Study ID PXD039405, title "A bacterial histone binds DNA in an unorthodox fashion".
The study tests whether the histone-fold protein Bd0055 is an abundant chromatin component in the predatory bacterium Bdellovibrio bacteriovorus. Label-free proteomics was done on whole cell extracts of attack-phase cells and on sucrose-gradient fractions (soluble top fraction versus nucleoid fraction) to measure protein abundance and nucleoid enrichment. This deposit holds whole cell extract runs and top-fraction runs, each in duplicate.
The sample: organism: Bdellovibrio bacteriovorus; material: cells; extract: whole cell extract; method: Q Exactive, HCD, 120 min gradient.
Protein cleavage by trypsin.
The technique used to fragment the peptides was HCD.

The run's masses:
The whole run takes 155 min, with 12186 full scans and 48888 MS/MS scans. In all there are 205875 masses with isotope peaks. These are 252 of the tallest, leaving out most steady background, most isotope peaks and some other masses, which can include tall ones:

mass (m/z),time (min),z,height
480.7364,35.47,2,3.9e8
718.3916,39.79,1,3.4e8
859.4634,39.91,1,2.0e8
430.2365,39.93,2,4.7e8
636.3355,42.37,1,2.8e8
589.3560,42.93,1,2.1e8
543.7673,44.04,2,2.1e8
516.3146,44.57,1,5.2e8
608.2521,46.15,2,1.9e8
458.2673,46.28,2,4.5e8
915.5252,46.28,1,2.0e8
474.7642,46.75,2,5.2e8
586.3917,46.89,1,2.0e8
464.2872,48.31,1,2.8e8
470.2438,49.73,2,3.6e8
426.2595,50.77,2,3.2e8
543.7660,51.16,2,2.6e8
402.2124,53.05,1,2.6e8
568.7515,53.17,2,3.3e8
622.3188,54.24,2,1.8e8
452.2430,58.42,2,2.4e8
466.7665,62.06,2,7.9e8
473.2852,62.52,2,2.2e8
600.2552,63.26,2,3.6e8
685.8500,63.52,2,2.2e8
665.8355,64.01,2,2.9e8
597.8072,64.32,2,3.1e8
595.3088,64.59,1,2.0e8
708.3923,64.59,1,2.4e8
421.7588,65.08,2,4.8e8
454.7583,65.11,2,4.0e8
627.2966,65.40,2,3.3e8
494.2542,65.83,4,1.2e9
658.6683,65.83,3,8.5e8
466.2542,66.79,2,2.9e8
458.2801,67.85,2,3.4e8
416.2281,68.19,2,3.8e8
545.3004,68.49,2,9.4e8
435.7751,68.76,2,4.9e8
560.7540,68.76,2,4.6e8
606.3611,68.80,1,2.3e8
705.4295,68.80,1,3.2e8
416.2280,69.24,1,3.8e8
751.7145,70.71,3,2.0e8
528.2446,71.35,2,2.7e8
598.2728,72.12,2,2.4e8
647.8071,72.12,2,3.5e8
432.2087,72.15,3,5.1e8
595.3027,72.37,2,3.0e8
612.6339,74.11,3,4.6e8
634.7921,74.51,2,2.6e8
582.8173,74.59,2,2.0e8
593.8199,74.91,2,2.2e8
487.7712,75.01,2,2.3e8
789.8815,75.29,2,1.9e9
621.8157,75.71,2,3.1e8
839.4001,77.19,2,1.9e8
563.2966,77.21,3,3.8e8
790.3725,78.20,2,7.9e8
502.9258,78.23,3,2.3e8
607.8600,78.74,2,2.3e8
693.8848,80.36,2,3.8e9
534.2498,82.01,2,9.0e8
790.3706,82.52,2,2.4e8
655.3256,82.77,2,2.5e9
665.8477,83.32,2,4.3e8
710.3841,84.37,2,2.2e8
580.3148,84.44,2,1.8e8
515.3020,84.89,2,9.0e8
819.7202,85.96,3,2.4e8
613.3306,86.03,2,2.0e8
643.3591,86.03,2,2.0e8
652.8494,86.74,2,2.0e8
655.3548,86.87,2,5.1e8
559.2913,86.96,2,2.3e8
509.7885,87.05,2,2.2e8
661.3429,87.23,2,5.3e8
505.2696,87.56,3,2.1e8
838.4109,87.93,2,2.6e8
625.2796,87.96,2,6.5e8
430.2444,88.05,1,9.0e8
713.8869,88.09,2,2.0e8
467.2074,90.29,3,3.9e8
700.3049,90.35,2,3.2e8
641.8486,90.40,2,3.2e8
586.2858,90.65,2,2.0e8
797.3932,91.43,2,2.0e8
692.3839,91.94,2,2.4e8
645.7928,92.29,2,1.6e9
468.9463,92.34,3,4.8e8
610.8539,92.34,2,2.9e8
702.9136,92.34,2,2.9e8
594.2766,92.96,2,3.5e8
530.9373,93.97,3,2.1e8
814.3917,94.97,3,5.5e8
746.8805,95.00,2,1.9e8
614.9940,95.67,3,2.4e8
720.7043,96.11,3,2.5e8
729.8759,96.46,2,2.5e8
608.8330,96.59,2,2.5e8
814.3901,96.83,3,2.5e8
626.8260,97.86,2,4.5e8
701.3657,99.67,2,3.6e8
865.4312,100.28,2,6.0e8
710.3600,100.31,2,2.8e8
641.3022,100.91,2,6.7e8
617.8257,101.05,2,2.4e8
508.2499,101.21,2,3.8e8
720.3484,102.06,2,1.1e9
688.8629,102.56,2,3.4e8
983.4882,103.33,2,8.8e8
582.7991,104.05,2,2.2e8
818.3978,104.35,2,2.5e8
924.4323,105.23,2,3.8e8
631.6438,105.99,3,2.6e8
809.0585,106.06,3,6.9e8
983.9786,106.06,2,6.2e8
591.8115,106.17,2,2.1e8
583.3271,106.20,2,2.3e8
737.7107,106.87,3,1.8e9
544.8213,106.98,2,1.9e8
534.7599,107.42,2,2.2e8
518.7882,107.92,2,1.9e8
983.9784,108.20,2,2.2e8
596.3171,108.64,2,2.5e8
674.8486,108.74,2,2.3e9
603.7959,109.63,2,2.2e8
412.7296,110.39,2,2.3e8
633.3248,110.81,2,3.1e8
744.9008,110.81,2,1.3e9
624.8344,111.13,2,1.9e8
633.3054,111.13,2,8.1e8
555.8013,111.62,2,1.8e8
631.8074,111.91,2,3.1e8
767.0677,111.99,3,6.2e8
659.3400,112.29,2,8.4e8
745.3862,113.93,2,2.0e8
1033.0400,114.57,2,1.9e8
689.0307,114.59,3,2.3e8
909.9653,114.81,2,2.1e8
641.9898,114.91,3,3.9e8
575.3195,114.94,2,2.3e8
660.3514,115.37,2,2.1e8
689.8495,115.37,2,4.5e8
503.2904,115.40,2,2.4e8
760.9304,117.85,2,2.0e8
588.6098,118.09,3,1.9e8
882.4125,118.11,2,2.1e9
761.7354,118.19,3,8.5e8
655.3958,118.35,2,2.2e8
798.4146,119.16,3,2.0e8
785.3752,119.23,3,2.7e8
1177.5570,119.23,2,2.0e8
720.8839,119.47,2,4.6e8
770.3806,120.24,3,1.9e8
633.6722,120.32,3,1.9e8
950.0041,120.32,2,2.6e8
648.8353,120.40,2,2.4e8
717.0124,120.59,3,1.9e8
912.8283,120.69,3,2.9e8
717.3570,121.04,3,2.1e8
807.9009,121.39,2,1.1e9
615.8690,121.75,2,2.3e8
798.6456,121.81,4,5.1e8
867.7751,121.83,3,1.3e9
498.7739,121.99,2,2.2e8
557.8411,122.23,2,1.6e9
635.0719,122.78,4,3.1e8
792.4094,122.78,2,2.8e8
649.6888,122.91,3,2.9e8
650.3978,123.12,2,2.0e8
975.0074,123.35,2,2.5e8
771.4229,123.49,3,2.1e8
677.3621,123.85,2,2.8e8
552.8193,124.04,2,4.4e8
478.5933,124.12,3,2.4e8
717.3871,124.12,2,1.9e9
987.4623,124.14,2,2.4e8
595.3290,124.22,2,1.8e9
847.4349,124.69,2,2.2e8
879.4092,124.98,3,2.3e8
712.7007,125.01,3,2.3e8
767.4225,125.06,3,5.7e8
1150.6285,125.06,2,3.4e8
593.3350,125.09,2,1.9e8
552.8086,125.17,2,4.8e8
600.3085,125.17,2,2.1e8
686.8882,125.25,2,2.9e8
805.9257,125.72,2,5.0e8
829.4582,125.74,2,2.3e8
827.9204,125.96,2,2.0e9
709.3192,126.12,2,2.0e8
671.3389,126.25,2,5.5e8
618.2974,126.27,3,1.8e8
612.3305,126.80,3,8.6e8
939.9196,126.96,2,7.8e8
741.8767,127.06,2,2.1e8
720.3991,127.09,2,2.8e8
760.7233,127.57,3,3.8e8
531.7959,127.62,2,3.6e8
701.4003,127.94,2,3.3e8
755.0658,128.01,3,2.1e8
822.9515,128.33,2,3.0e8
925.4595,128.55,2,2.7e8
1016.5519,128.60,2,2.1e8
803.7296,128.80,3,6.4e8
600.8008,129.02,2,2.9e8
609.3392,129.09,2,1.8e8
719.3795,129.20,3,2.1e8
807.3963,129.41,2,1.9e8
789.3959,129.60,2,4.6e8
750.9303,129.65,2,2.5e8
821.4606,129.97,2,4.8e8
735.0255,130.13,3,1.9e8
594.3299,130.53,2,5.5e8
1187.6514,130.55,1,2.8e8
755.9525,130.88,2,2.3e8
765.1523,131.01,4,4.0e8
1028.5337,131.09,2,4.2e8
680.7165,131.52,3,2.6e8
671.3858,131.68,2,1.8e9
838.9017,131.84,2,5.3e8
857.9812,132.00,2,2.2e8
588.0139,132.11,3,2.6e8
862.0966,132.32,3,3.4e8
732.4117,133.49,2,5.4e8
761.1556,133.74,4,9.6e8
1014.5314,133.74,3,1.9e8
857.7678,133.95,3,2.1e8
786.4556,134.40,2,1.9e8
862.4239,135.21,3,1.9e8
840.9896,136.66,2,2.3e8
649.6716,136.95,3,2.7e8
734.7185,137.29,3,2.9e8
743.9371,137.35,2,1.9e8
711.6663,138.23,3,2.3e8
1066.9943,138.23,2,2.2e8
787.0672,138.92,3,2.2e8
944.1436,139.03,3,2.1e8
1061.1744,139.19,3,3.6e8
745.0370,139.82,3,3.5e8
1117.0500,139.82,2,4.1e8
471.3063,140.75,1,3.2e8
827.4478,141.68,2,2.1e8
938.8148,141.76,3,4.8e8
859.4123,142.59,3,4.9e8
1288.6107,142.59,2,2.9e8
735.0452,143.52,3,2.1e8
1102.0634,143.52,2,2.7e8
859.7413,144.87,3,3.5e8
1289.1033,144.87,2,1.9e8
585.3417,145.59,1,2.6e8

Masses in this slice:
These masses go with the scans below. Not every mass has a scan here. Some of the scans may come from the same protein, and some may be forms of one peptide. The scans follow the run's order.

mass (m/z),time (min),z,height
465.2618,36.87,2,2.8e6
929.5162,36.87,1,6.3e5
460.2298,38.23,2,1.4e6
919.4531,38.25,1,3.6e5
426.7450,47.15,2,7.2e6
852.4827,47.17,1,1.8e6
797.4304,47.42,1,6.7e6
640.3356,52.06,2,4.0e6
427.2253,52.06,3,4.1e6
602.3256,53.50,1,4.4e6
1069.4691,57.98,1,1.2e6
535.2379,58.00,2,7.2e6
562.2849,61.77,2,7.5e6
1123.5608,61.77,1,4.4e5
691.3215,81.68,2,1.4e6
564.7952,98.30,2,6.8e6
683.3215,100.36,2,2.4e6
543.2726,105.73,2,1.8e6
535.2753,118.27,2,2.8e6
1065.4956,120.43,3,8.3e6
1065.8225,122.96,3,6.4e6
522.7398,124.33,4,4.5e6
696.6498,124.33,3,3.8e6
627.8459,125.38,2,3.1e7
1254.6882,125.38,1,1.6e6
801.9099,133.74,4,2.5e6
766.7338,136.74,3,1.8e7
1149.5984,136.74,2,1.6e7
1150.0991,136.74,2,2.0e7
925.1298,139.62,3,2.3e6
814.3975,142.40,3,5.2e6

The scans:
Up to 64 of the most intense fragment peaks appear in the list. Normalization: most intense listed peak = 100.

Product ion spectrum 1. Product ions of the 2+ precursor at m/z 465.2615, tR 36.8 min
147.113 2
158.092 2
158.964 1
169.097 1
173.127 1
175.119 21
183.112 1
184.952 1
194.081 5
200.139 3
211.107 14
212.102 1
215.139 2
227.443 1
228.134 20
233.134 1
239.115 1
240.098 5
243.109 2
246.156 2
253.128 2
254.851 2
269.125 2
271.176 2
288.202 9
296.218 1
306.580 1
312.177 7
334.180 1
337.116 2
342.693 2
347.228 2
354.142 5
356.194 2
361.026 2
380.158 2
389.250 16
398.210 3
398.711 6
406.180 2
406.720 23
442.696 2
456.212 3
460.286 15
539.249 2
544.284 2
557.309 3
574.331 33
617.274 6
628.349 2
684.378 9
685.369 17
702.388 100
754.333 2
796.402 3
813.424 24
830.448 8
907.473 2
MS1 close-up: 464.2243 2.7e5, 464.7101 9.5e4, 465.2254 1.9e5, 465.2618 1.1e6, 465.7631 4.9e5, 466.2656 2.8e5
Potential peptides:
#1 VQQNATLR (99%)
Assignments:
175.12 → y1
288.20 → y2
389.25 → y3
460.29 → y4
574.33 → y5
702.39 → y6
830.45 → y7
228.13 → b2
356.19 → b3
158.09 → y1-NH3
271.18 → y2-NH3
557.31 → y5-NH3
684.38 → y6-H2O
685.37 → y6-NH3
342.69 → y6-H2O^2
813.42 → y7-NH3
406.72 → y7-H2O^2
211.11 → b2-NH3
200.14 → a2
215.14 → TL internal
243.11 → QN internal

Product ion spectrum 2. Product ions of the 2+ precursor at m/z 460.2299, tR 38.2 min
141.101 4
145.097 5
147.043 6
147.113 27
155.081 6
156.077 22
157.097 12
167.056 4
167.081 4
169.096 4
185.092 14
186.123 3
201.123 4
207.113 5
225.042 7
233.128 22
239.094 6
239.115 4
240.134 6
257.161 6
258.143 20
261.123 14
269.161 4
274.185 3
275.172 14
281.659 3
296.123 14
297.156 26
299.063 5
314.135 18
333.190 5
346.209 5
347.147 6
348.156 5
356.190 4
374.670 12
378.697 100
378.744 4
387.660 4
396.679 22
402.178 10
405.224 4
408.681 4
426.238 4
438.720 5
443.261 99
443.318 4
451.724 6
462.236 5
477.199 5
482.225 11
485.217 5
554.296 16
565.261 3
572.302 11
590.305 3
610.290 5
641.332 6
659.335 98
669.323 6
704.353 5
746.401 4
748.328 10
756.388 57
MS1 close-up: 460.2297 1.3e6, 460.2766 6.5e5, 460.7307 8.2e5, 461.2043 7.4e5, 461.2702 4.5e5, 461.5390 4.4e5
Potential peptides:
#1 YPSEPAQK (99%)
Assignments:
147.11 → y1
275.17 → y2
346.21 → y3
443.26 → y4
572.30 → y5
659.34 → y6
756.39 → y7
378.70 → y7^2
261.12 → b2
348.16 → b3
477.20 → b4
257.16 → y2-H2O
258.14 → y2-NH3
426.24 → y4-NH3
554.30 → y5-H2O
233.13 → a2
141.10 → PA-CO internal
157.10 → PS-CO internal
167.08 → PS-H2O internal
169.10 → PA internal
185.09 → PS internal
296.12 → PSE-H2O internal
297.16 → PAQ internal
314.14 → PSE internal
482.23 → PSEPA internal

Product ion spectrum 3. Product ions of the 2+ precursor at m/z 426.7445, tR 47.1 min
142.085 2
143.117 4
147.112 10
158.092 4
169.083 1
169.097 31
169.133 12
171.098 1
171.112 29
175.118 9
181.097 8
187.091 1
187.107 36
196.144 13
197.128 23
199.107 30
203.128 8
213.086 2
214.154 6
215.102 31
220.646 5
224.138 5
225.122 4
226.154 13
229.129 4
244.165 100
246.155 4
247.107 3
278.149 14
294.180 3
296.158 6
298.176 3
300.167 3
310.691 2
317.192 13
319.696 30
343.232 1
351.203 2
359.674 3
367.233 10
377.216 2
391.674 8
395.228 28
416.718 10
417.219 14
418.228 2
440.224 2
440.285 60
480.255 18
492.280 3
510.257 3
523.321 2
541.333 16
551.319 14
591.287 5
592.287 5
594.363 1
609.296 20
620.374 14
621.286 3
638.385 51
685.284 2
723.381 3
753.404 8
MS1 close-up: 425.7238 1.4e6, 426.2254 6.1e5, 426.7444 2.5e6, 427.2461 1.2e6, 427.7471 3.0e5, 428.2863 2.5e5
Potential peptides:
#1 VDPTPVPK (99%)
Assignments:
147.11 → y1
244.17 → y2
343.23 → y3
440.29 → y4
220.65 → y4^2
541.33 → y5
638.39 → y6
319.70 → y6^2
215.10 → b2
510.26 → b5
226.15 → y2-H2O
523.32 → y5-H2O
620.37 → y6-H2O
310.69 → y6-H2O^2
187.11 → a2
418.23 → precursor-NH3^2
169.13 → PV-CO internal
171.11 → PT-CO internal
181.10 → PT-H2O internal
197.13 → PV internal
199.11 → PT internal
213.09 → DP internal
278.15 → PTP-H2O internal
294.18 → PVP internal
296.16 → PTP internal
298.18 → TPV internal
395.23 → PTPV internal
492.28 → PTPVP internal

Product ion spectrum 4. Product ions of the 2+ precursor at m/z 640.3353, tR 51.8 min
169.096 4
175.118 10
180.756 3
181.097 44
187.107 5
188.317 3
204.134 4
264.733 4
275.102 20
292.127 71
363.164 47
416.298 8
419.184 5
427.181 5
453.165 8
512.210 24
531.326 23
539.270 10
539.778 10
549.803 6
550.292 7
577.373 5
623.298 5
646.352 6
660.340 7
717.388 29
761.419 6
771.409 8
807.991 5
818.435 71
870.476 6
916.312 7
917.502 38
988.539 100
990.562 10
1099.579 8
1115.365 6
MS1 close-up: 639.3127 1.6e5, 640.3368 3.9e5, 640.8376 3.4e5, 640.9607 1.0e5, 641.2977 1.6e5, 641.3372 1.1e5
Potential peptides:
#1 YQAVTADDIKR (99%)
Assignments:
175.12 → y1
416.30 → y3
531.33 → y4
646.35 → y5
717.39 → y6
818.44 → y7
917.50 → y8
988.54 → y9
292.13 → b2
363.16 → b3
1099.58 → y10-NH3
549.80 → y10-H2O^2
550.29 → y10-NH3^2
275.10 → b2-NH3

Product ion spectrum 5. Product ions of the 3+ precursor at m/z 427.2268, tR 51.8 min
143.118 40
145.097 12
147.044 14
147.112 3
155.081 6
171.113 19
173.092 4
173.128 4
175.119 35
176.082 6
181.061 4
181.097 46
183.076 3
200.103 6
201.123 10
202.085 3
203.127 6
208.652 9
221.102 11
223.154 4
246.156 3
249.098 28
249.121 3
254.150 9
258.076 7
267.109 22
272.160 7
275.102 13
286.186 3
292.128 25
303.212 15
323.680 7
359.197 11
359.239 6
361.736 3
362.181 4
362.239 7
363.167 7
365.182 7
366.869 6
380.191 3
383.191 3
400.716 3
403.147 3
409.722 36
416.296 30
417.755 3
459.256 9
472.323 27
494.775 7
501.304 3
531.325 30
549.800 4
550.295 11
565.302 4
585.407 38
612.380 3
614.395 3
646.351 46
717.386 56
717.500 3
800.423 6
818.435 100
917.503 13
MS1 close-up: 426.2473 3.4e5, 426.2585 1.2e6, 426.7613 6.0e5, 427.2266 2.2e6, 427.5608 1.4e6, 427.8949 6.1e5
Same neutral mass as scan 4, at another charge and at about the same time. The peaks in common include that scan's b3, y1, y3, y4, y5, y6, y7 and y8.
Potential peptides:
#1 YQAVTADDIKR (99%)
Assignments:
175.12 → y1
303.21 → y2
416.30 → y3
208.65 → y3^2
531.33 → y4
646.35 → y5
323.68 → y5^2
717.39 → y6
359.20 → y6^2
818.44 → y7
409.72 → y7^2
917.50 → y8
459.26 → y8^2
494.78 → y9^2
292.13 → b2
363.17 → b3
286.19 → y2-NH3
800.42 → y7-H2O
400.72 → y7-H2O^2
549.80 → y10-H2O^2
550.30 → y10-NH3^2
275.10 → b2-NH3
143.12 → AV-CO internal
145.10 → TA-CO internal
155.08 → TA-H2O internal
171.11 → AV internal
173.09 → TA internal
173.13 → VT-CO internal
200.10 → QA internal
201.12 → VT internal
254.15 → AVT-H2O internal
272.16 → AVT internal
403.15 → TADD internal
Likely also present: EHILLAR, 2+, precursor 426.26. Ions: y2 246.16, b2 267.11, y3 359.24, b3 380.19, y4 472.32, y5 585.41

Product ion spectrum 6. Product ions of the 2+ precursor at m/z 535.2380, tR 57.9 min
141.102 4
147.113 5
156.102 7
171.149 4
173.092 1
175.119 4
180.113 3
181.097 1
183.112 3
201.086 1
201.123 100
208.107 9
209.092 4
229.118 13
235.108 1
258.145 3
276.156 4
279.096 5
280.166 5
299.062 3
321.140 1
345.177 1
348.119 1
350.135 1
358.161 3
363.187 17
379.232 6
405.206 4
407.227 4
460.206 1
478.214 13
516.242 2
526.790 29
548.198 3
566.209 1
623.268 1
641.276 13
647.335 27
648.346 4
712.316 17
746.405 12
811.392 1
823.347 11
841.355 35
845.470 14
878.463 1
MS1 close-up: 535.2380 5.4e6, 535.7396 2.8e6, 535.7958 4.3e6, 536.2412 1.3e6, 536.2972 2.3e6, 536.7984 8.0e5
Potential peptides:
#1 DIEAYDSEK (99%)
Assignments:
147.11 → y1
276.16 → y2
363.19 → y3
478.21 → y4
641.28 → y5
321.14 → y5^2
712.32 → y6
841.36 → y7
229.12 → b2
358.16 → b3
258.15 → y2-H2O
345.18 → y3-H2O
460.21 → y4-H2O
623.27 → y5-H2O
823.35 → y7-H2O
201.12 → a2
173.09 → EA-CO internal
201.09 → EA internal
235.11 → AY internal
279.10 → YD internal
350.14 → AYD internal
Likely also present: QPVVIETER, 2+, precursor 535.80. Ions: y1 175.12, y3 405.21, y5 647.34, y6 746.41, y7 845.47

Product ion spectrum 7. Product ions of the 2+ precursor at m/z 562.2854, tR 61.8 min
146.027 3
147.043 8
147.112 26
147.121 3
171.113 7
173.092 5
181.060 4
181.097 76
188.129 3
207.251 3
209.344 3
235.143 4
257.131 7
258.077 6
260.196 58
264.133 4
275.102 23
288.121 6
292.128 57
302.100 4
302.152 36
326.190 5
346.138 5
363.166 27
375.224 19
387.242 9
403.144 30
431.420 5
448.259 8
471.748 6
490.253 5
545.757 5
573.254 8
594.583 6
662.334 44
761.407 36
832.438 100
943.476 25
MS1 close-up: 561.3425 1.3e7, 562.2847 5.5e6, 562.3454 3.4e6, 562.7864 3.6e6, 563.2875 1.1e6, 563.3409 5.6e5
Compared with scan 4, this peptide measures about 156.10 Da lighter. The peaks in common include scan 4's b2 and b3. Shifted by that mass: scan 4's y3 to 260.20 (y2 here), y4 to 375.22 (y3 here), y5 to 490.25 (y4 here), y7 to 662.33 (y6 here), y8 to 761.41 (y7 here).
Potential peptides:
#1 YQAVTADDIK (99%)
Assignments:
147.11 → y1
260.20 → y2
375.22 → y3
490.25 → y4
662.33 → y6
761.41 → y7
832.44 → y8
292.13 → b2
363.17 → b3
943.48 → y9-NH3
471.75 → y9-H2O^2
275.10 → b2-NH3
346.14 → b3-NH3
264.13 → a2
171.11 → AV internal
173.09 → TA internal
288.12 → TAD internal
302.10 → ADD internal
403.14 → TADD internal

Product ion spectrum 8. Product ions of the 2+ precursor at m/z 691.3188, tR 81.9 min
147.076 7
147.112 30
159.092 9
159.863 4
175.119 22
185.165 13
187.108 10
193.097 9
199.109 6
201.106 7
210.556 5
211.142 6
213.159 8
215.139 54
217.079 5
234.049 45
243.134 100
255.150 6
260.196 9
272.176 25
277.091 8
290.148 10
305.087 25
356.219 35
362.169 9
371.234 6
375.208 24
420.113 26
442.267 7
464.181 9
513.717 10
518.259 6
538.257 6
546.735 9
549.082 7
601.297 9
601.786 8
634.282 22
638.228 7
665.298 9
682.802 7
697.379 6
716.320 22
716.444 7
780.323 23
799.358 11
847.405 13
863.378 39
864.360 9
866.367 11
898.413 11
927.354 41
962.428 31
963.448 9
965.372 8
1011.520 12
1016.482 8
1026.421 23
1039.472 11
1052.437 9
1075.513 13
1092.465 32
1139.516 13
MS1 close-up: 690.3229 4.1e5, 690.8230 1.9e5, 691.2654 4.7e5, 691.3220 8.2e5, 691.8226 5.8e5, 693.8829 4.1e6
Potential peptides:
#1 LELVM(+15.99)DM(+15.99)EVDR (99%)
Assignments:
175.12 → y1
290.15 → y2
518.26 → y4
665.30 → y5
780.32 → y6
927.35 → y7
464.18 → y7^2
1026.42 → y8
513.72 → y8^2
1139.52 → y9
243.13 → b2
356.22 → b3
601.30 → y5-CH4SO
716.32 → y6-CH4SO
962.43 → y8-CH4SO
1075.51 → y9-CH4SO
215.14 → a2
682.80 → precursor-NH3^2

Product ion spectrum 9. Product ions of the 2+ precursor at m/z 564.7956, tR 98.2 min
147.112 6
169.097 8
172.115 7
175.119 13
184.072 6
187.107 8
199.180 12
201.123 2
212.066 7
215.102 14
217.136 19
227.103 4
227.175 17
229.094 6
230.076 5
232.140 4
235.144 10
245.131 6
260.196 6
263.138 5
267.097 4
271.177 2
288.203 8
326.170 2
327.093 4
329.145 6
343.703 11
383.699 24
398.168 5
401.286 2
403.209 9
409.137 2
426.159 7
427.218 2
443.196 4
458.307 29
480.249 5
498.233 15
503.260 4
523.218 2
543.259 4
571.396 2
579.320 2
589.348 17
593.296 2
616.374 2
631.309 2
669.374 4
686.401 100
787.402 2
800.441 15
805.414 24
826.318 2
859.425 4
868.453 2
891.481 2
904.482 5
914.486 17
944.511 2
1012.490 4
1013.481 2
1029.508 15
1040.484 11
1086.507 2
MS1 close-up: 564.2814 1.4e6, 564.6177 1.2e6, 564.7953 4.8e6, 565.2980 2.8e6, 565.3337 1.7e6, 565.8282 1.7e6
Potential peptides:
#1 VDNNPMGLLR (99%)
Assignments:
175.12 → y1
288.20 → y2
401.29 → y3
458.31 → y4
589.35 → y5
686.40 → y6
343.70 → y6^2
800.44 → y7
914.49 → y8
1029.51 → y9
215.10 → b2
329.15 → b3
271.18 → y2-NH3
669.37 → y6-NH3
1012.49 → y9-NH3
426.16 → b4-NH3
523.22 → b5-NH3
187.11 → a2
199.18 → LL-CO internal
227.18 → LL internal
229.09 → NN internal
230.08 → DN internal

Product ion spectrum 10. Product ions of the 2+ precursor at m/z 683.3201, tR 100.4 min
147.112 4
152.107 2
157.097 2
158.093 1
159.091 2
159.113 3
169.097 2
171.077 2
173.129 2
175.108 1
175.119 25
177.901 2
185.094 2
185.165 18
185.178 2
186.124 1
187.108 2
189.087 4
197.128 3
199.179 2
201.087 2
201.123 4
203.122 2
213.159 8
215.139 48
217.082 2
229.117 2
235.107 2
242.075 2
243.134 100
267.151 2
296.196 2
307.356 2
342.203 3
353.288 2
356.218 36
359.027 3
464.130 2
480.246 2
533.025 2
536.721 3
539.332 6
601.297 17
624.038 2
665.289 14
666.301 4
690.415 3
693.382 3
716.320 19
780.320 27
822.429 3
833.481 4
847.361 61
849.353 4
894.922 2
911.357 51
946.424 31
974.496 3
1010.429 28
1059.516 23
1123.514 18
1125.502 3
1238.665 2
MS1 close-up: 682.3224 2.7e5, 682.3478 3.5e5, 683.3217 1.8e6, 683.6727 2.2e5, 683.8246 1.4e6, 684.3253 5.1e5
Relative to scan 8, the neutral mass is about 16.00 Da lighter. Shared peaks include that scan's b2, b3, y1, y5 and y6. Moved by the same mass: scan 8's y7 to 911.36, y8 to 1010.43, y9 to 1123.51.
Potential peptides:
#1 LELVMDM(+15.99)EVDR (99%)
Assignments:
175.12 → y1
665.29 → y5
780.32 → y6
911.36 → y7
1010.43 → y8
1123.51 → y9
243.13 → b2
356.22 → b3
158.09 → y1-NH3
601.30 → y5-CH4SO
716.32 → y6-CH4SO
847.36 → y7-CH4SO
946.42 → y8-CH4SO
1059.52 → y9-CH4SO
215.14 → a2
185.17 → LV-CO internal
201.12 → EV-CO internal
213.16 → LV internal
229.12 → EV internal
342.20 → ELV internal

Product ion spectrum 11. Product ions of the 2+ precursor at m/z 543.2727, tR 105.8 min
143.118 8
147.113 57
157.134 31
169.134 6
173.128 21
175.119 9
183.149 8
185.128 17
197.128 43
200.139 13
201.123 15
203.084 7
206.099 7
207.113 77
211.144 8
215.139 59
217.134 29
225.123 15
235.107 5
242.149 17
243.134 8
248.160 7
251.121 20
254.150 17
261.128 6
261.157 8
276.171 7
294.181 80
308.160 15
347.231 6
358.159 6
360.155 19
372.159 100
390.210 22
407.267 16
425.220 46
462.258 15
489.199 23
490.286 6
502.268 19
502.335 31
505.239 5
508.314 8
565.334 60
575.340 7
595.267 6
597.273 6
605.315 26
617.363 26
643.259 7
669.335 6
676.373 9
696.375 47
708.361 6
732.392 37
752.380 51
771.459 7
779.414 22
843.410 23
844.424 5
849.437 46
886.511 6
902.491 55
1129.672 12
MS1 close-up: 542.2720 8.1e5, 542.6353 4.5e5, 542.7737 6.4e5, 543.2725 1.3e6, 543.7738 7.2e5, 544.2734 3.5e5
Potential peptides:
#1 ELM(+15.99)MGTIFK (70%)
#2 ELM(+15.99)MGTLFK (25%)
These differ only by I and L, which have the same mass.
Assignments, taking the likeliest candidate:
147.11 → y1
294.18 → y2
407.27 → y3
508.31 → y4
565.33 → y5
696.38 → y6
843.41 → y7
243.13 → b2
276.17 → y2-H2O
779.41 → y7-CH4SO
225.12 → b2-H2O
372.16 → b3-H2O
215.14 → a2

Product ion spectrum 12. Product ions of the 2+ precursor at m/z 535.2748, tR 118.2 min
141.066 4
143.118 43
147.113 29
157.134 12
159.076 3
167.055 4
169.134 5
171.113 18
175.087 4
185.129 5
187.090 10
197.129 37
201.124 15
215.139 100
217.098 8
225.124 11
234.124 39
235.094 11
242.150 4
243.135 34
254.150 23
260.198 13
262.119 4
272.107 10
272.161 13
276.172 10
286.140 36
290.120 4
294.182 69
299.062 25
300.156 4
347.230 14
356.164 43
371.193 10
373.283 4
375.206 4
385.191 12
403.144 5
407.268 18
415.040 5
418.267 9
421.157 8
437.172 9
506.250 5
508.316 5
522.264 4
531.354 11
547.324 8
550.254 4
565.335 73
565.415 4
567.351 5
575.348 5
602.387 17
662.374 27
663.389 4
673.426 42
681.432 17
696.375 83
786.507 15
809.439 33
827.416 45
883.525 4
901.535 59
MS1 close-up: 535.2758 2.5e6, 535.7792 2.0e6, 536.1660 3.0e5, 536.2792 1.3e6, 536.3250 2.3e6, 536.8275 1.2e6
Potential peptides:
#1 ELMMGTIFK (70%)
#2 ELMMGTLFK (25%)
These differ only by I and L, which have the same mass.
Assignments, taking the likeliest candidate:
147.11 → y1
294.18 → y2
407.27 → y3
508.32 → y4
565.34 → y5
696.38 → y6
827.42 → y7
243.14 → b2
276.17 → y2-H2O
547.32 → y5-H2O
225.12 → b2-H2O
356.16 → b3-H2O
215.14 → a2
141.07 → GT-H2O internal
159.08 → GT internal
254.15 → GTI-H2O internal
272.11 → MGT-H2O internal
272.16 → GTI internal
290.12 → MGT internal
421.16 → MMGT internal

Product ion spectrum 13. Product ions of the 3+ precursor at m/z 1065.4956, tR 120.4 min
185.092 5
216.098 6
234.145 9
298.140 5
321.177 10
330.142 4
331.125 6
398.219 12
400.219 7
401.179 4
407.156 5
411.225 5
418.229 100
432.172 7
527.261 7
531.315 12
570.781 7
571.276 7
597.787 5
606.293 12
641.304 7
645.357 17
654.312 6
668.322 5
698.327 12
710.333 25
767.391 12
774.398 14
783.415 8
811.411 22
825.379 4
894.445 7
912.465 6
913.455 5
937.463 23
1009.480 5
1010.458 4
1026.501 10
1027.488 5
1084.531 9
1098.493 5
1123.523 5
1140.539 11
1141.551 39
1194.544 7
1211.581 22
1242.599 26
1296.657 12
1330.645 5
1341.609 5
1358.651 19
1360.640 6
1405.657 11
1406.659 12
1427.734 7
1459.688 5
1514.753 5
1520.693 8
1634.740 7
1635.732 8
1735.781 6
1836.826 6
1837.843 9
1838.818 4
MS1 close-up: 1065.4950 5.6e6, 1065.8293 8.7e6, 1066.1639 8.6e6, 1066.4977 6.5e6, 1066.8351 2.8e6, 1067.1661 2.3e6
Potential peptides:
#1 IFHENGITNNAFTTNDYTGFYENLPSSK (99%)
Assignments:
234.15 → y2
321.18 → y3
418.23 → y4
531.32 → y5
645.36 → y6
774.40 → y7
937.46 → y8
1084.53 → y9
1141.55 → y10
571.28 → y10^2
1242.60 → y11
1405.66 → y12
1520.69 → y13
1634.74 → y14
1735.78 → y15
1836.83 → y16
398.22 → b3
527.26 → b4
641.30 → b5
698.33 → b6
811.41 → b7
912.47 → b8
1026.50 → b9
1140.54 → b10
570.78 → b10^2
1211.58 → b11
606.29 → b11^2
1358.65 → b12
1459.69 → b13
400.22 → y4-H2O
894.45 → b8-H2O
1009.48 → b9-NH3
1123.52 → b10-NH3
1194.54 → b11-NH3
597.79 → b11-NH3^2
783.42 → a7
1330.65 → a12
185.09 → PS internal
216.10 → TN internal
330.14 → TNN internal
331.13 → TND internal
401.18 → TNNA internal
407.16 → YEN internal
432.17 → TTND internal
1406.66 → y12 M+1
1635.73 → y14 M+1
1837.84 → y16 M+1

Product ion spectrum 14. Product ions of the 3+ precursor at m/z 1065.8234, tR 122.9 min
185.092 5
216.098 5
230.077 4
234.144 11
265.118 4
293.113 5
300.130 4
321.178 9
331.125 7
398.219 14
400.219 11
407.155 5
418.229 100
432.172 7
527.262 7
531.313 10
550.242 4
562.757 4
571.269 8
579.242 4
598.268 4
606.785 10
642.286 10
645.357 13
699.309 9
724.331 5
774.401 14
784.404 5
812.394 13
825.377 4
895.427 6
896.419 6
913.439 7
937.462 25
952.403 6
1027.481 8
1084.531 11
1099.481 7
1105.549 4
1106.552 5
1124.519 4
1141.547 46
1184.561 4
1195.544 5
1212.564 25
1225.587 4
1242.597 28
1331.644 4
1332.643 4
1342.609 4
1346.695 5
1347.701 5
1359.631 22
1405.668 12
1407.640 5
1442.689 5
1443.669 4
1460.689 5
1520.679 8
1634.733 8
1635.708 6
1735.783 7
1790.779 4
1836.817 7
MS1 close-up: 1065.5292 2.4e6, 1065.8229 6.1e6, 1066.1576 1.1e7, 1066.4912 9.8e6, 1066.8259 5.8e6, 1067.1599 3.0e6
Relative to scan 13, this peptide measures about 0.98 Da heavier. Shared peaks include that scan's y8, y9, y11, y12, y13, y14, y15 and y16. Moved by the same mass: that scan's b5 to 642.29, b6 to 699.31, b7 to 812.39, b8 to 913.44, b9 to 1027.48.
Potential peptides:
#1 IFHEN(+0.98)GITNNAFTTNDYTGFYENLPSSK (99%)
Assignments:
234.14 → y2
321.18 → y3
418.23 → y4
531.31 → y5
645.36 → y6
774.40 → y7
937.46 → y8
1084.53 → y9
1242.60 → y11
1405.67 → y12
1520.68 → y13
1634.73 → y14
1735.78 → y15
1836.82 → y16
398.22 → b3
527.26 → b4
642.29 → b5
699.31 → b6
812.39 → b7
913.44 → b8
1027.48 → b9
571.27 → b10^2
1212.56 → b11
606.79 → b11^2
1359.63 → b12
1460.69 → b13
1790.78 → b16
400.22 → y4-H2O
1225.59 → y11-NH3
895.43 → b8-H2O
896.42 → b8-NH3
562.76 → b10-NH3^2
1195.54 → b11-NH3
598.27 → b11-NH3^2
1342.61 → b12-NH3
1443.67 → b13-NH3
784.40 → a7
1184.56 → a11
1331.64 → a12
185.09 → PS internal
216.10 → TN internal
230.08 → ND internal
265.12 → YT internal
293.11 → YE internal
300.13 → NNA internal
331.13 → TND internal
407.16 → YEN internal
432.17 → TTND internal
1332.64 → a12 M+1

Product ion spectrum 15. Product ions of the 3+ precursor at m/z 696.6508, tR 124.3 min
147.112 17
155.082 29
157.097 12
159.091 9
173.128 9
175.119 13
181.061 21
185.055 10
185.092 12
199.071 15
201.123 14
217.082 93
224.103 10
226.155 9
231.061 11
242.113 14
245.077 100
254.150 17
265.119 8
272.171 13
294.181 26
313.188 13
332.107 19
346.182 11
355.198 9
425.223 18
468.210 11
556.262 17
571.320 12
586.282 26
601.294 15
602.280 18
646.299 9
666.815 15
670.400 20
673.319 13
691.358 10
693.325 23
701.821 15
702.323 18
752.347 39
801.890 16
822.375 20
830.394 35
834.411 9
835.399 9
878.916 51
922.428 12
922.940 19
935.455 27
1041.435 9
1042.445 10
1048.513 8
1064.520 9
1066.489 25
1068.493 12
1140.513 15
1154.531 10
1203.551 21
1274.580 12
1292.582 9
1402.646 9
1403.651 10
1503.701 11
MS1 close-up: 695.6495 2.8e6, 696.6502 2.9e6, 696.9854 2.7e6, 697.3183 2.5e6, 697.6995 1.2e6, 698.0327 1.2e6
Potential peptides:
#1 DESPGVTGAAHMLEHMMFK (99%)
Assignments:
147.11 → y1
294.18 → y2
425.22 → y3
556.26 → y4
693.33 → y5
822.38 → y6
935.46 → y7
1066.49 → y8
1203.55 → y9
602.28 → y9^2
1274.58 → y10
673.32 → y11^2
1402.65 → y12
701.82 → y12^2
1503.70 → y13
752.35 → y13^2
801.89 → y14^2
830.39 → y15^2
878.92 → y16^2
586.28 → y16^3
922.43 → y17^2
245.08 → b2
332.11 → b3
217.08 → a2
155.08 → PG internal
157.10 → GV internal
173.13 → VT-CO internal
185.09 → SP internal
201.12 → VT internal
224.10 → SPG-H2O internal
242.11 → SPG internal
254.15 → PGV internal
355.20 → PGVT internal
702.32 → y12^2 M+1
1403.65 → y12 M+1

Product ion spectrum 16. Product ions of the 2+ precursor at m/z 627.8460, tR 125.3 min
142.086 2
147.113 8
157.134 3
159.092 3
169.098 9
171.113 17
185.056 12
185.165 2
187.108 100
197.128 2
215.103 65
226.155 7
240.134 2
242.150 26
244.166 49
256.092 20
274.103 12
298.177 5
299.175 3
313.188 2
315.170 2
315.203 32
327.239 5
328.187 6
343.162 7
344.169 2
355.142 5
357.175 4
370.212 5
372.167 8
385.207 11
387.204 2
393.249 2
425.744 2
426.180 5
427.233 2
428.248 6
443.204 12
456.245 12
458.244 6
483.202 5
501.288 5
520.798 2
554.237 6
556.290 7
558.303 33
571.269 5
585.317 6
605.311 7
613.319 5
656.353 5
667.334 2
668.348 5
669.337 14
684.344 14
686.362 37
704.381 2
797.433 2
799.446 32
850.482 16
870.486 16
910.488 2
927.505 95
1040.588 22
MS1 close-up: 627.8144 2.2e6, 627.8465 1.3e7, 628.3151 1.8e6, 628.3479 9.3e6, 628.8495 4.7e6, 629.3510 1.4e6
Potential peptides:
#1 DVIGAIQGWAPK (99%)
Assignments:
147.11 → y1
244.17 → y2
315.20 → y3
558.30 → y5
686.36 → y6
799.45 → y7
870.49 → y8
927.51 → y9
1040.59 → y10
520.80 → y10^2
215.10 → b2
328.19 → b3
385.21 → b4
456.25 → b5
226.16 → y2-H2O
298.18 → y3-NH3
669.34 → y6-NH3
427.23 → y8-NH3^2
187.11 → a2
428.25 → a5
169.10 → AP internal
171.11 → IG internal
242.15 → IQ internal
313.19 → AIQ internal
370.21 → GAIQ internal
372.17 → QGW internal
443.20 → QGWA internal
159.09 → imm W

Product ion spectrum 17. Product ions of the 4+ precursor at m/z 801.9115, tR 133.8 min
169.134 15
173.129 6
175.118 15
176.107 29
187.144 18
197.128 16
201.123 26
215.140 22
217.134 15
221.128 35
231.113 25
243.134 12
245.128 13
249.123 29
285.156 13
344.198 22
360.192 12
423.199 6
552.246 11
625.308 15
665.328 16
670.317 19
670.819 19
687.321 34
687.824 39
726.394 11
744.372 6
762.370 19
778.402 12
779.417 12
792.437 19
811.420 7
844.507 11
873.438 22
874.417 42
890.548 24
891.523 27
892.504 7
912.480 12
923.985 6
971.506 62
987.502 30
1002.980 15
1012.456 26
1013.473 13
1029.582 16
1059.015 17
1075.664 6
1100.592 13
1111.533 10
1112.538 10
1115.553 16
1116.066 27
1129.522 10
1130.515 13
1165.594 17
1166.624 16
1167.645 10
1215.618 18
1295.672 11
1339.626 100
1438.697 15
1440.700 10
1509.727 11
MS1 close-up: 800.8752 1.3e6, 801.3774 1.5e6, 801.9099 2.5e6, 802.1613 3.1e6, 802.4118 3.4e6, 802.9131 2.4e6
Potential peptides:
#1 FTLENGLTVLLLEDHAVPMVSYHTWYR (90%)
Assignments:
175.12 → y1
625.31 → y4
762.37 → y5
1012.46 → y7
1111.53 → y8
1339.63 → y10
670.32 → y10^2
1438.70 → y11
1509.73 → y12
1059.02 → y17^2
1115.55 → y18^2
1215.62 → y20^2
249.12 → b2
231.11 → b2-H2O
344.20 → b3-H2O
221.13 → a2
285.16 → NGL internal
423.20 → DHAV internal
670.82 → y10^2 M+1
1112.54 → y8 M+1

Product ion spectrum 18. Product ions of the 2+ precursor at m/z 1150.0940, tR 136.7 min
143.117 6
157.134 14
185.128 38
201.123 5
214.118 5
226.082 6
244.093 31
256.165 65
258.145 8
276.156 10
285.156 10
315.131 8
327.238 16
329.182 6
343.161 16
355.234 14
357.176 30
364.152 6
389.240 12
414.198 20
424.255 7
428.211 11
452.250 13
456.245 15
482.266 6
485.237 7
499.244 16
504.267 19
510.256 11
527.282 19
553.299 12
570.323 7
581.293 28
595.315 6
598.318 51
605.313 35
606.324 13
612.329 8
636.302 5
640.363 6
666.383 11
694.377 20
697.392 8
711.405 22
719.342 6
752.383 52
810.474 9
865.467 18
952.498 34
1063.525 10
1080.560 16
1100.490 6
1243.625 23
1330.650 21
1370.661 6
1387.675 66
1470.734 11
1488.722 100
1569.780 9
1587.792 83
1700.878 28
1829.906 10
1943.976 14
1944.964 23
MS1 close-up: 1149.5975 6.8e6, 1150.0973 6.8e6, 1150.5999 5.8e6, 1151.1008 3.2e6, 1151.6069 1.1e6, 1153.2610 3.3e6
Potential peptides:
#1 ALAVNEIVTGSYQSLFTDLEK at M+1 (90%)
Assignments:
276.16 → y2
389.24 → y3
504.27 → y4
605.31 → y5
752.38 → y6
865.47 → y7
952.50 → y8
1080.56 → y9
1243.63 → y10
1330.65 → y11
1387.68 → y12
1488.72 → y13
1587.79 → y14
1700.88 → y15
1829.91 → y16
1943.98 → y17
185.13 → b2
256.17 → b3
355.23 → b4
598.32 → b6
711.41 → b7
810.47 → b8
258.15 → y2-H2O
1063.53 → y9-NH3
1569.78 → y14-H2O
452.25 → b5-NH3
581.29 → b6-NH3
694.38 → b7-NH3
157.13 → a2
327.24 → a4
570.32 → a6
201.12 → VT internal
214.12 → VN internal
226.08 → NE-H2O internal
244.09 → NE internal
285.16 → AVN internal
329.18 → QSL internal
343.16 → VNE internal
357.18 → NEI internal
364.15 → FTD internal
414.20 → AVNE internal
456.25 → VNEI internal
1944.96 → y17 M+1

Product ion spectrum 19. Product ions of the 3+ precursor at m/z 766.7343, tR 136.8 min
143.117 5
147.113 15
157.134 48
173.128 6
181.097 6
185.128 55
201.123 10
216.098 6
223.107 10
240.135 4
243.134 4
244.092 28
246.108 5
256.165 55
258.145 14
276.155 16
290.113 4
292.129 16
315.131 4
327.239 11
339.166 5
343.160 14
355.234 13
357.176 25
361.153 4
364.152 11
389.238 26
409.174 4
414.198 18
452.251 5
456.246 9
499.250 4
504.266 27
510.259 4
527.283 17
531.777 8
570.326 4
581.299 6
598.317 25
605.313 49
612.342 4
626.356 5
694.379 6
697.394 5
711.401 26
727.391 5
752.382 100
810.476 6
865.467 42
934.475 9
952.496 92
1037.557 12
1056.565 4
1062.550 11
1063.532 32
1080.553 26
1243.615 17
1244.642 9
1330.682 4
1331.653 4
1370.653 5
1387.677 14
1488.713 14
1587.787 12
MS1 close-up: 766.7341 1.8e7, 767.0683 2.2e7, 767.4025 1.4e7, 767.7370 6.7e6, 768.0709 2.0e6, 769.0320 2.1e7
Potential peptides:
#1 ALAVNEIVTGSYQSLFTDLEK (99%)
Assignments:
147.11 → y1
276.16 → y2
389.24 → y3
504.27 → y4
605.31 → y5
752.38 → y6
865.47 → y7
952.50 → y8
1080.55 → y9
1243.62 → y10
1387.68 → y12
1488.71 → y13
1587.79 → y14
185.13 → b2
256.17 → b3
355.23 → b4
598.32 → b6
711.40 → b7
810.48 → b8
258.15 → y2-H2O
1062.55 → y9-H2O
1063.53 → y9-NH3
531.78 → y9-H2O^2
1370.65 → y12-NH3
452.25 → b5-NH3
694.38 → b7-NH3
1037.56 → b11-H2O
157.13 → a2
327.24 → a4
570.33 → a6
173.13 → VT-CO internal
201.12 → VT internal
216.10 → QS internal
243.13 → EI internal
244.09 → NE internal
246.11 → TGS internal
292.13 → YQ internal
339.17 → NEI-H2O internal
343.16 → VNE internal
357.18 → NEI internal
364.15 → FTD internal
409.17 → TGSY internal
414.20 → AVNE internal
456.25 → VNEI internal

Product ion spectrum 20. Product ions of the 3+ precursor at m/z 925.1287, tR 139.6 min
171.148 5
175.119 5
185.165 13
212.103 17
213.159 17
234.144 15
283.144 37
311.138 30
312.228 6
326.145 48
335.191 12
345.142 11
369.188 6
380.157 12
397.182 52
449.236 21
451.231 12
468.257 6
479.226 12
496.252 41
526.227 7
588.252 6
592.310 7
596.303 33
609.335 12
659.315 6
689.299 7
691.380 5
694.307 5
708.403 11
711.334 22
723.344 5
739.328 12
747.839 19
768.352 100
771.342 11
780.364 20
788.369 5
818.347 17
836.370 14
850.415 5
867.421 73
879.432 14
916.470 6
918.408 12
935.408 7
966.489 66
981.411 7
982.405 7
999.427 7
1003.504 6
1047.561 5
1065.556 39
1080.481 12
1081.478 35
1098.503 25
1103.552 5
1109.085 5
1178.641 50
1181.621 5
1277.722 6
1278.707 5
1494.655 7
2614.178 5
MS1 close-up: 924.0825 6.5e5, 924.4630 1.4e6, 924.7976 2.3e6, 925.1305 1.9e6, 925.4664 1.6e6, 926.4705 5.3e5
Potential peptides:
#1 YFYNTFYVPNNAVLVVVGDFNTSK at M+2 (98%)
Assignments:
234.14 → y2
335.19 → y3
449.24 → y4
596.30 → y5
711.33 → y6
768.35 → y7
867.42 → y8
966.49 → y9
1065.56 → y10
1178.64 → y11
1277.72 → y12
311.14 → b2
588.25 → b4
689.30 → b5
836.37 → b6
999.43 → b7
1098.50 → b8
1494.66 → b12
694.31 → y6-NH3
1047.56 → y10-H2O
818.35 → b6-H2O
981.41 → b7-H2O
982.41 → b7-NH3
1080.48 → b8-H2O
1081.48 → b8-NH3
283.14 → a2
185.17 → VL-CO internal
212.10 → PN internal
213.16 → VL internal
312.23 → VLV internal
326.15 → PNN internal
397.18 → PNNA internal
496.25 → PNNAV internal
526.23 → FYNT internal
609.34 → PNNAVL internal

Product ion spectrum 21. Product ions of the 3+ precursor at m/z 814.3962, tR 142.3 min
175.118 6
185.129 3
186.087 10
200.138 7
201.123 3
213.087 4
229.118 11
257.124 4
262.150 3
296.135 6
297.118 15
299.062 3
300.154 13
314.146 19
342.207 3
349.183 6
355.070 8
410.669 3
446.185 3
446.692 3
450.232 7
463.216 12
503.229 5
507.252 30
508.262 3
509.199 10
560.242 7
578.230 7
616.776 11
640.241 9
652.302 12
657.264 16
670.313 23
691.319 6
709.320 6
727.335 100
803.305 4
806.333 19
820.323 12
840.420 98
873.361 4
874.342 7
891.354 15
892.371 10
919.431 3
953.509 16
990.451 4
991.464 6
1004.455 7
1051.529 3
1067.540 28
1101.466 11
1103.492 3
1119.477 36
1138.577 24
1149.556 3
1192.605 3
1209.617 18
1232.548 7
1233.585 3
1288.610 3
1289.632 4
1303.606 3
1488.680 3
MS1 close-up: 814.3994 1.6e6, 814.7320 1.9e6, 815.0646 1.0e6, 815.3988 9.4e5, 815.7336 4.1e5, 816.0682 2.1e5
Potential peptides:
#1 QGQPDMYALDLAANILGYGTSSR (99%)
Assignments:
175.12 → y1
262.15 → y2
349.18 → y3
450.23 → y4
507.25 → y5
670.31 → y6
727.34 → y7
840.42 → y8
953.51 → y9
1067.54 → y10
1138.58 → y11
1209.62 → y12
186.09 → b2
314.15 → b3
657.26 → b6
820.32 → b7
891.35 → b8
1004.46 → b9
1119.48 → b10
1232.55 → b11
1303.61 → b12
1488.68 → b14
652.30 → y6-H2O
709.32 → y7-H2O
1192.61 → y12-NH3
296.14 → b3-H2O
297.12 → b3-NH3
509.20 → b5-NH3
640.24 → b6-NH3
803.31 → b7-NH3
873.36 → b8-H2O
874.34 → b8-NH3
1101.47 → b10-H2O
185.13 → AL internal
201.12 → LD-CO internal
213.09 → PD internal
229.12 → LD internal
257.12 → AAN internal
300.15 → ALD internal
463.22 → YALD internal
578.23 → PDMYA internal

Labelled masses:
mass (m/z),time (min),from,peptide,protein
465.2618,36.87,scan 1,VQQNATLR,Protease (Q6MNZ5)
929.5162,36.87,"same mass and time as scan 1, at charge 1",VQQNATLR,Protease (Q6MNZ5)
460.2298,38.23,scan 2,YPSEPAQK,Protease (Q6MNZ5)
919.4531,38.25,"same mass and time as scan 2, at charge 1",YPSEPAQK,Protease (Q6MNZ5)
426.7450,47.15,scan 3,VDPTPVPK,Protease (Q6MNZ5)
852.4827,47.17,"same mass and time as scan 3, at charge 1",VDPTPVPK,Protease (Q6MNZ5)
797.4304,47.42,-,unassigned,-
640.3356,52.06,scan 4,YQAVTADDIKR,Protease (Q6MNZ5)
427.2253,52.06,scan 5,YQAVTADDIKR,Protease (Q6MNZ5)
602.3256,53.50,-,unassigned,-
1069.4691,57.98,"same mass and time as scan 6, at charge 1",DIEAYDSEK,Protease (Q6MNZ5)
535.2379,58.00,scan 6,DIEAYDSEK,Protease (Q6MNZ5)
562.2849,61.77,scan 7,YQAVTADDIK,Protease (Q6MNZ5)
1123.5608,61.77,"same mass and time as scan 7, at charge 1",YQAVTADDIK,Protease (Q6MNZ5)
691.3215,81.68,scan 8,LELVM(+15.99)DM(+15.99)EVDR,Protease (Q6MNZ5)
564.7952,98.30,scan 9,VDNNPMGLLR,Protease (Q6MNZ5)
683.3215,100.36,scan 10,LELVMDM(+15.99)EVDR,Protease (Q6MNZ5)
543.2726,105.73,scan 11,ELM(+15.99)MGTIFK (I or L uncertain),Protease (Q6MNZ5)
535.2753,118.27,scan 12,ELMMGTIFK (I or L uncertain),Protease (Q6MNZ5)
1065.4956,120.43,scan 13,IFHENGITNNAFTTNDYTGFYENLPSSK,Protease (Q6MNZ5)
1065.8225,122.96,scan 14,IFHEN(+0.98)GITNNAFTTNDYTGFYENLPSSK,Protease (Q6MNZ5)
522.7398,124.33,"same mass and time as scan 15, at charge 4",DESPGVTGAAHMLEHMMFK,Protease (Q6MNZ5)
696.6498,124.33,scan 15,DESPGVTGAAHMLEHMMFK,Protease (Q6MNZ5)
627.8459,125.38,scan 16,DVIGAIQGWAPK,Protease (Q6MNZ5)
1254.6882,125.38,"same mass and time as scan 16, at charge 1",DVIGAIQGWAPK,Protease (Q6MNZ5)
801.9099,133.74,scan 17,FTLENGLTVLLLEDHAVPMVSYHTWYR,Protease (Q6MNZ5)
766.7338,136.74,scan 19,ALAVNEIVTGSYQSLFTDLEK,Protease (Q6MNZ5)
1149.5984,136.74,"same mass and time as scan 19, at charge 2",ALAVNEIVTGSYQSLFTDLEK,Protease (Q6MNZ5)
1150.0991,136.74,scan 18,ALAVNEIVTGSYQSLFTDLEK at M+1,Protease (Q6MNZ5)
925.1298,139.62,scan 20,YFYNTFYVPNNAVLVVVGDFNTSK at M+2,Protease (Q6MNZ5)
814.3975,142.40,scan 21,QGQPDMYALDLAANILGYGTSSR,Protease (Q6MNZ5)

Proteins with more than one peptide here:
- Scans 1, 2, 3, 4, 5, 6, 7, 8, 9, 10, 11, 12, 13, 14, 15, 16, 17, 18, 19, 20 and 21: 16 peptides of Protease (Bd1077, Q6MNZ5). These scans cover residues 20-27, 32-43, 55-81, 86-104, 117-155, 181-199, 213-221, 224-247, 269-284, 301-323 and 411-442 of its 466 residues.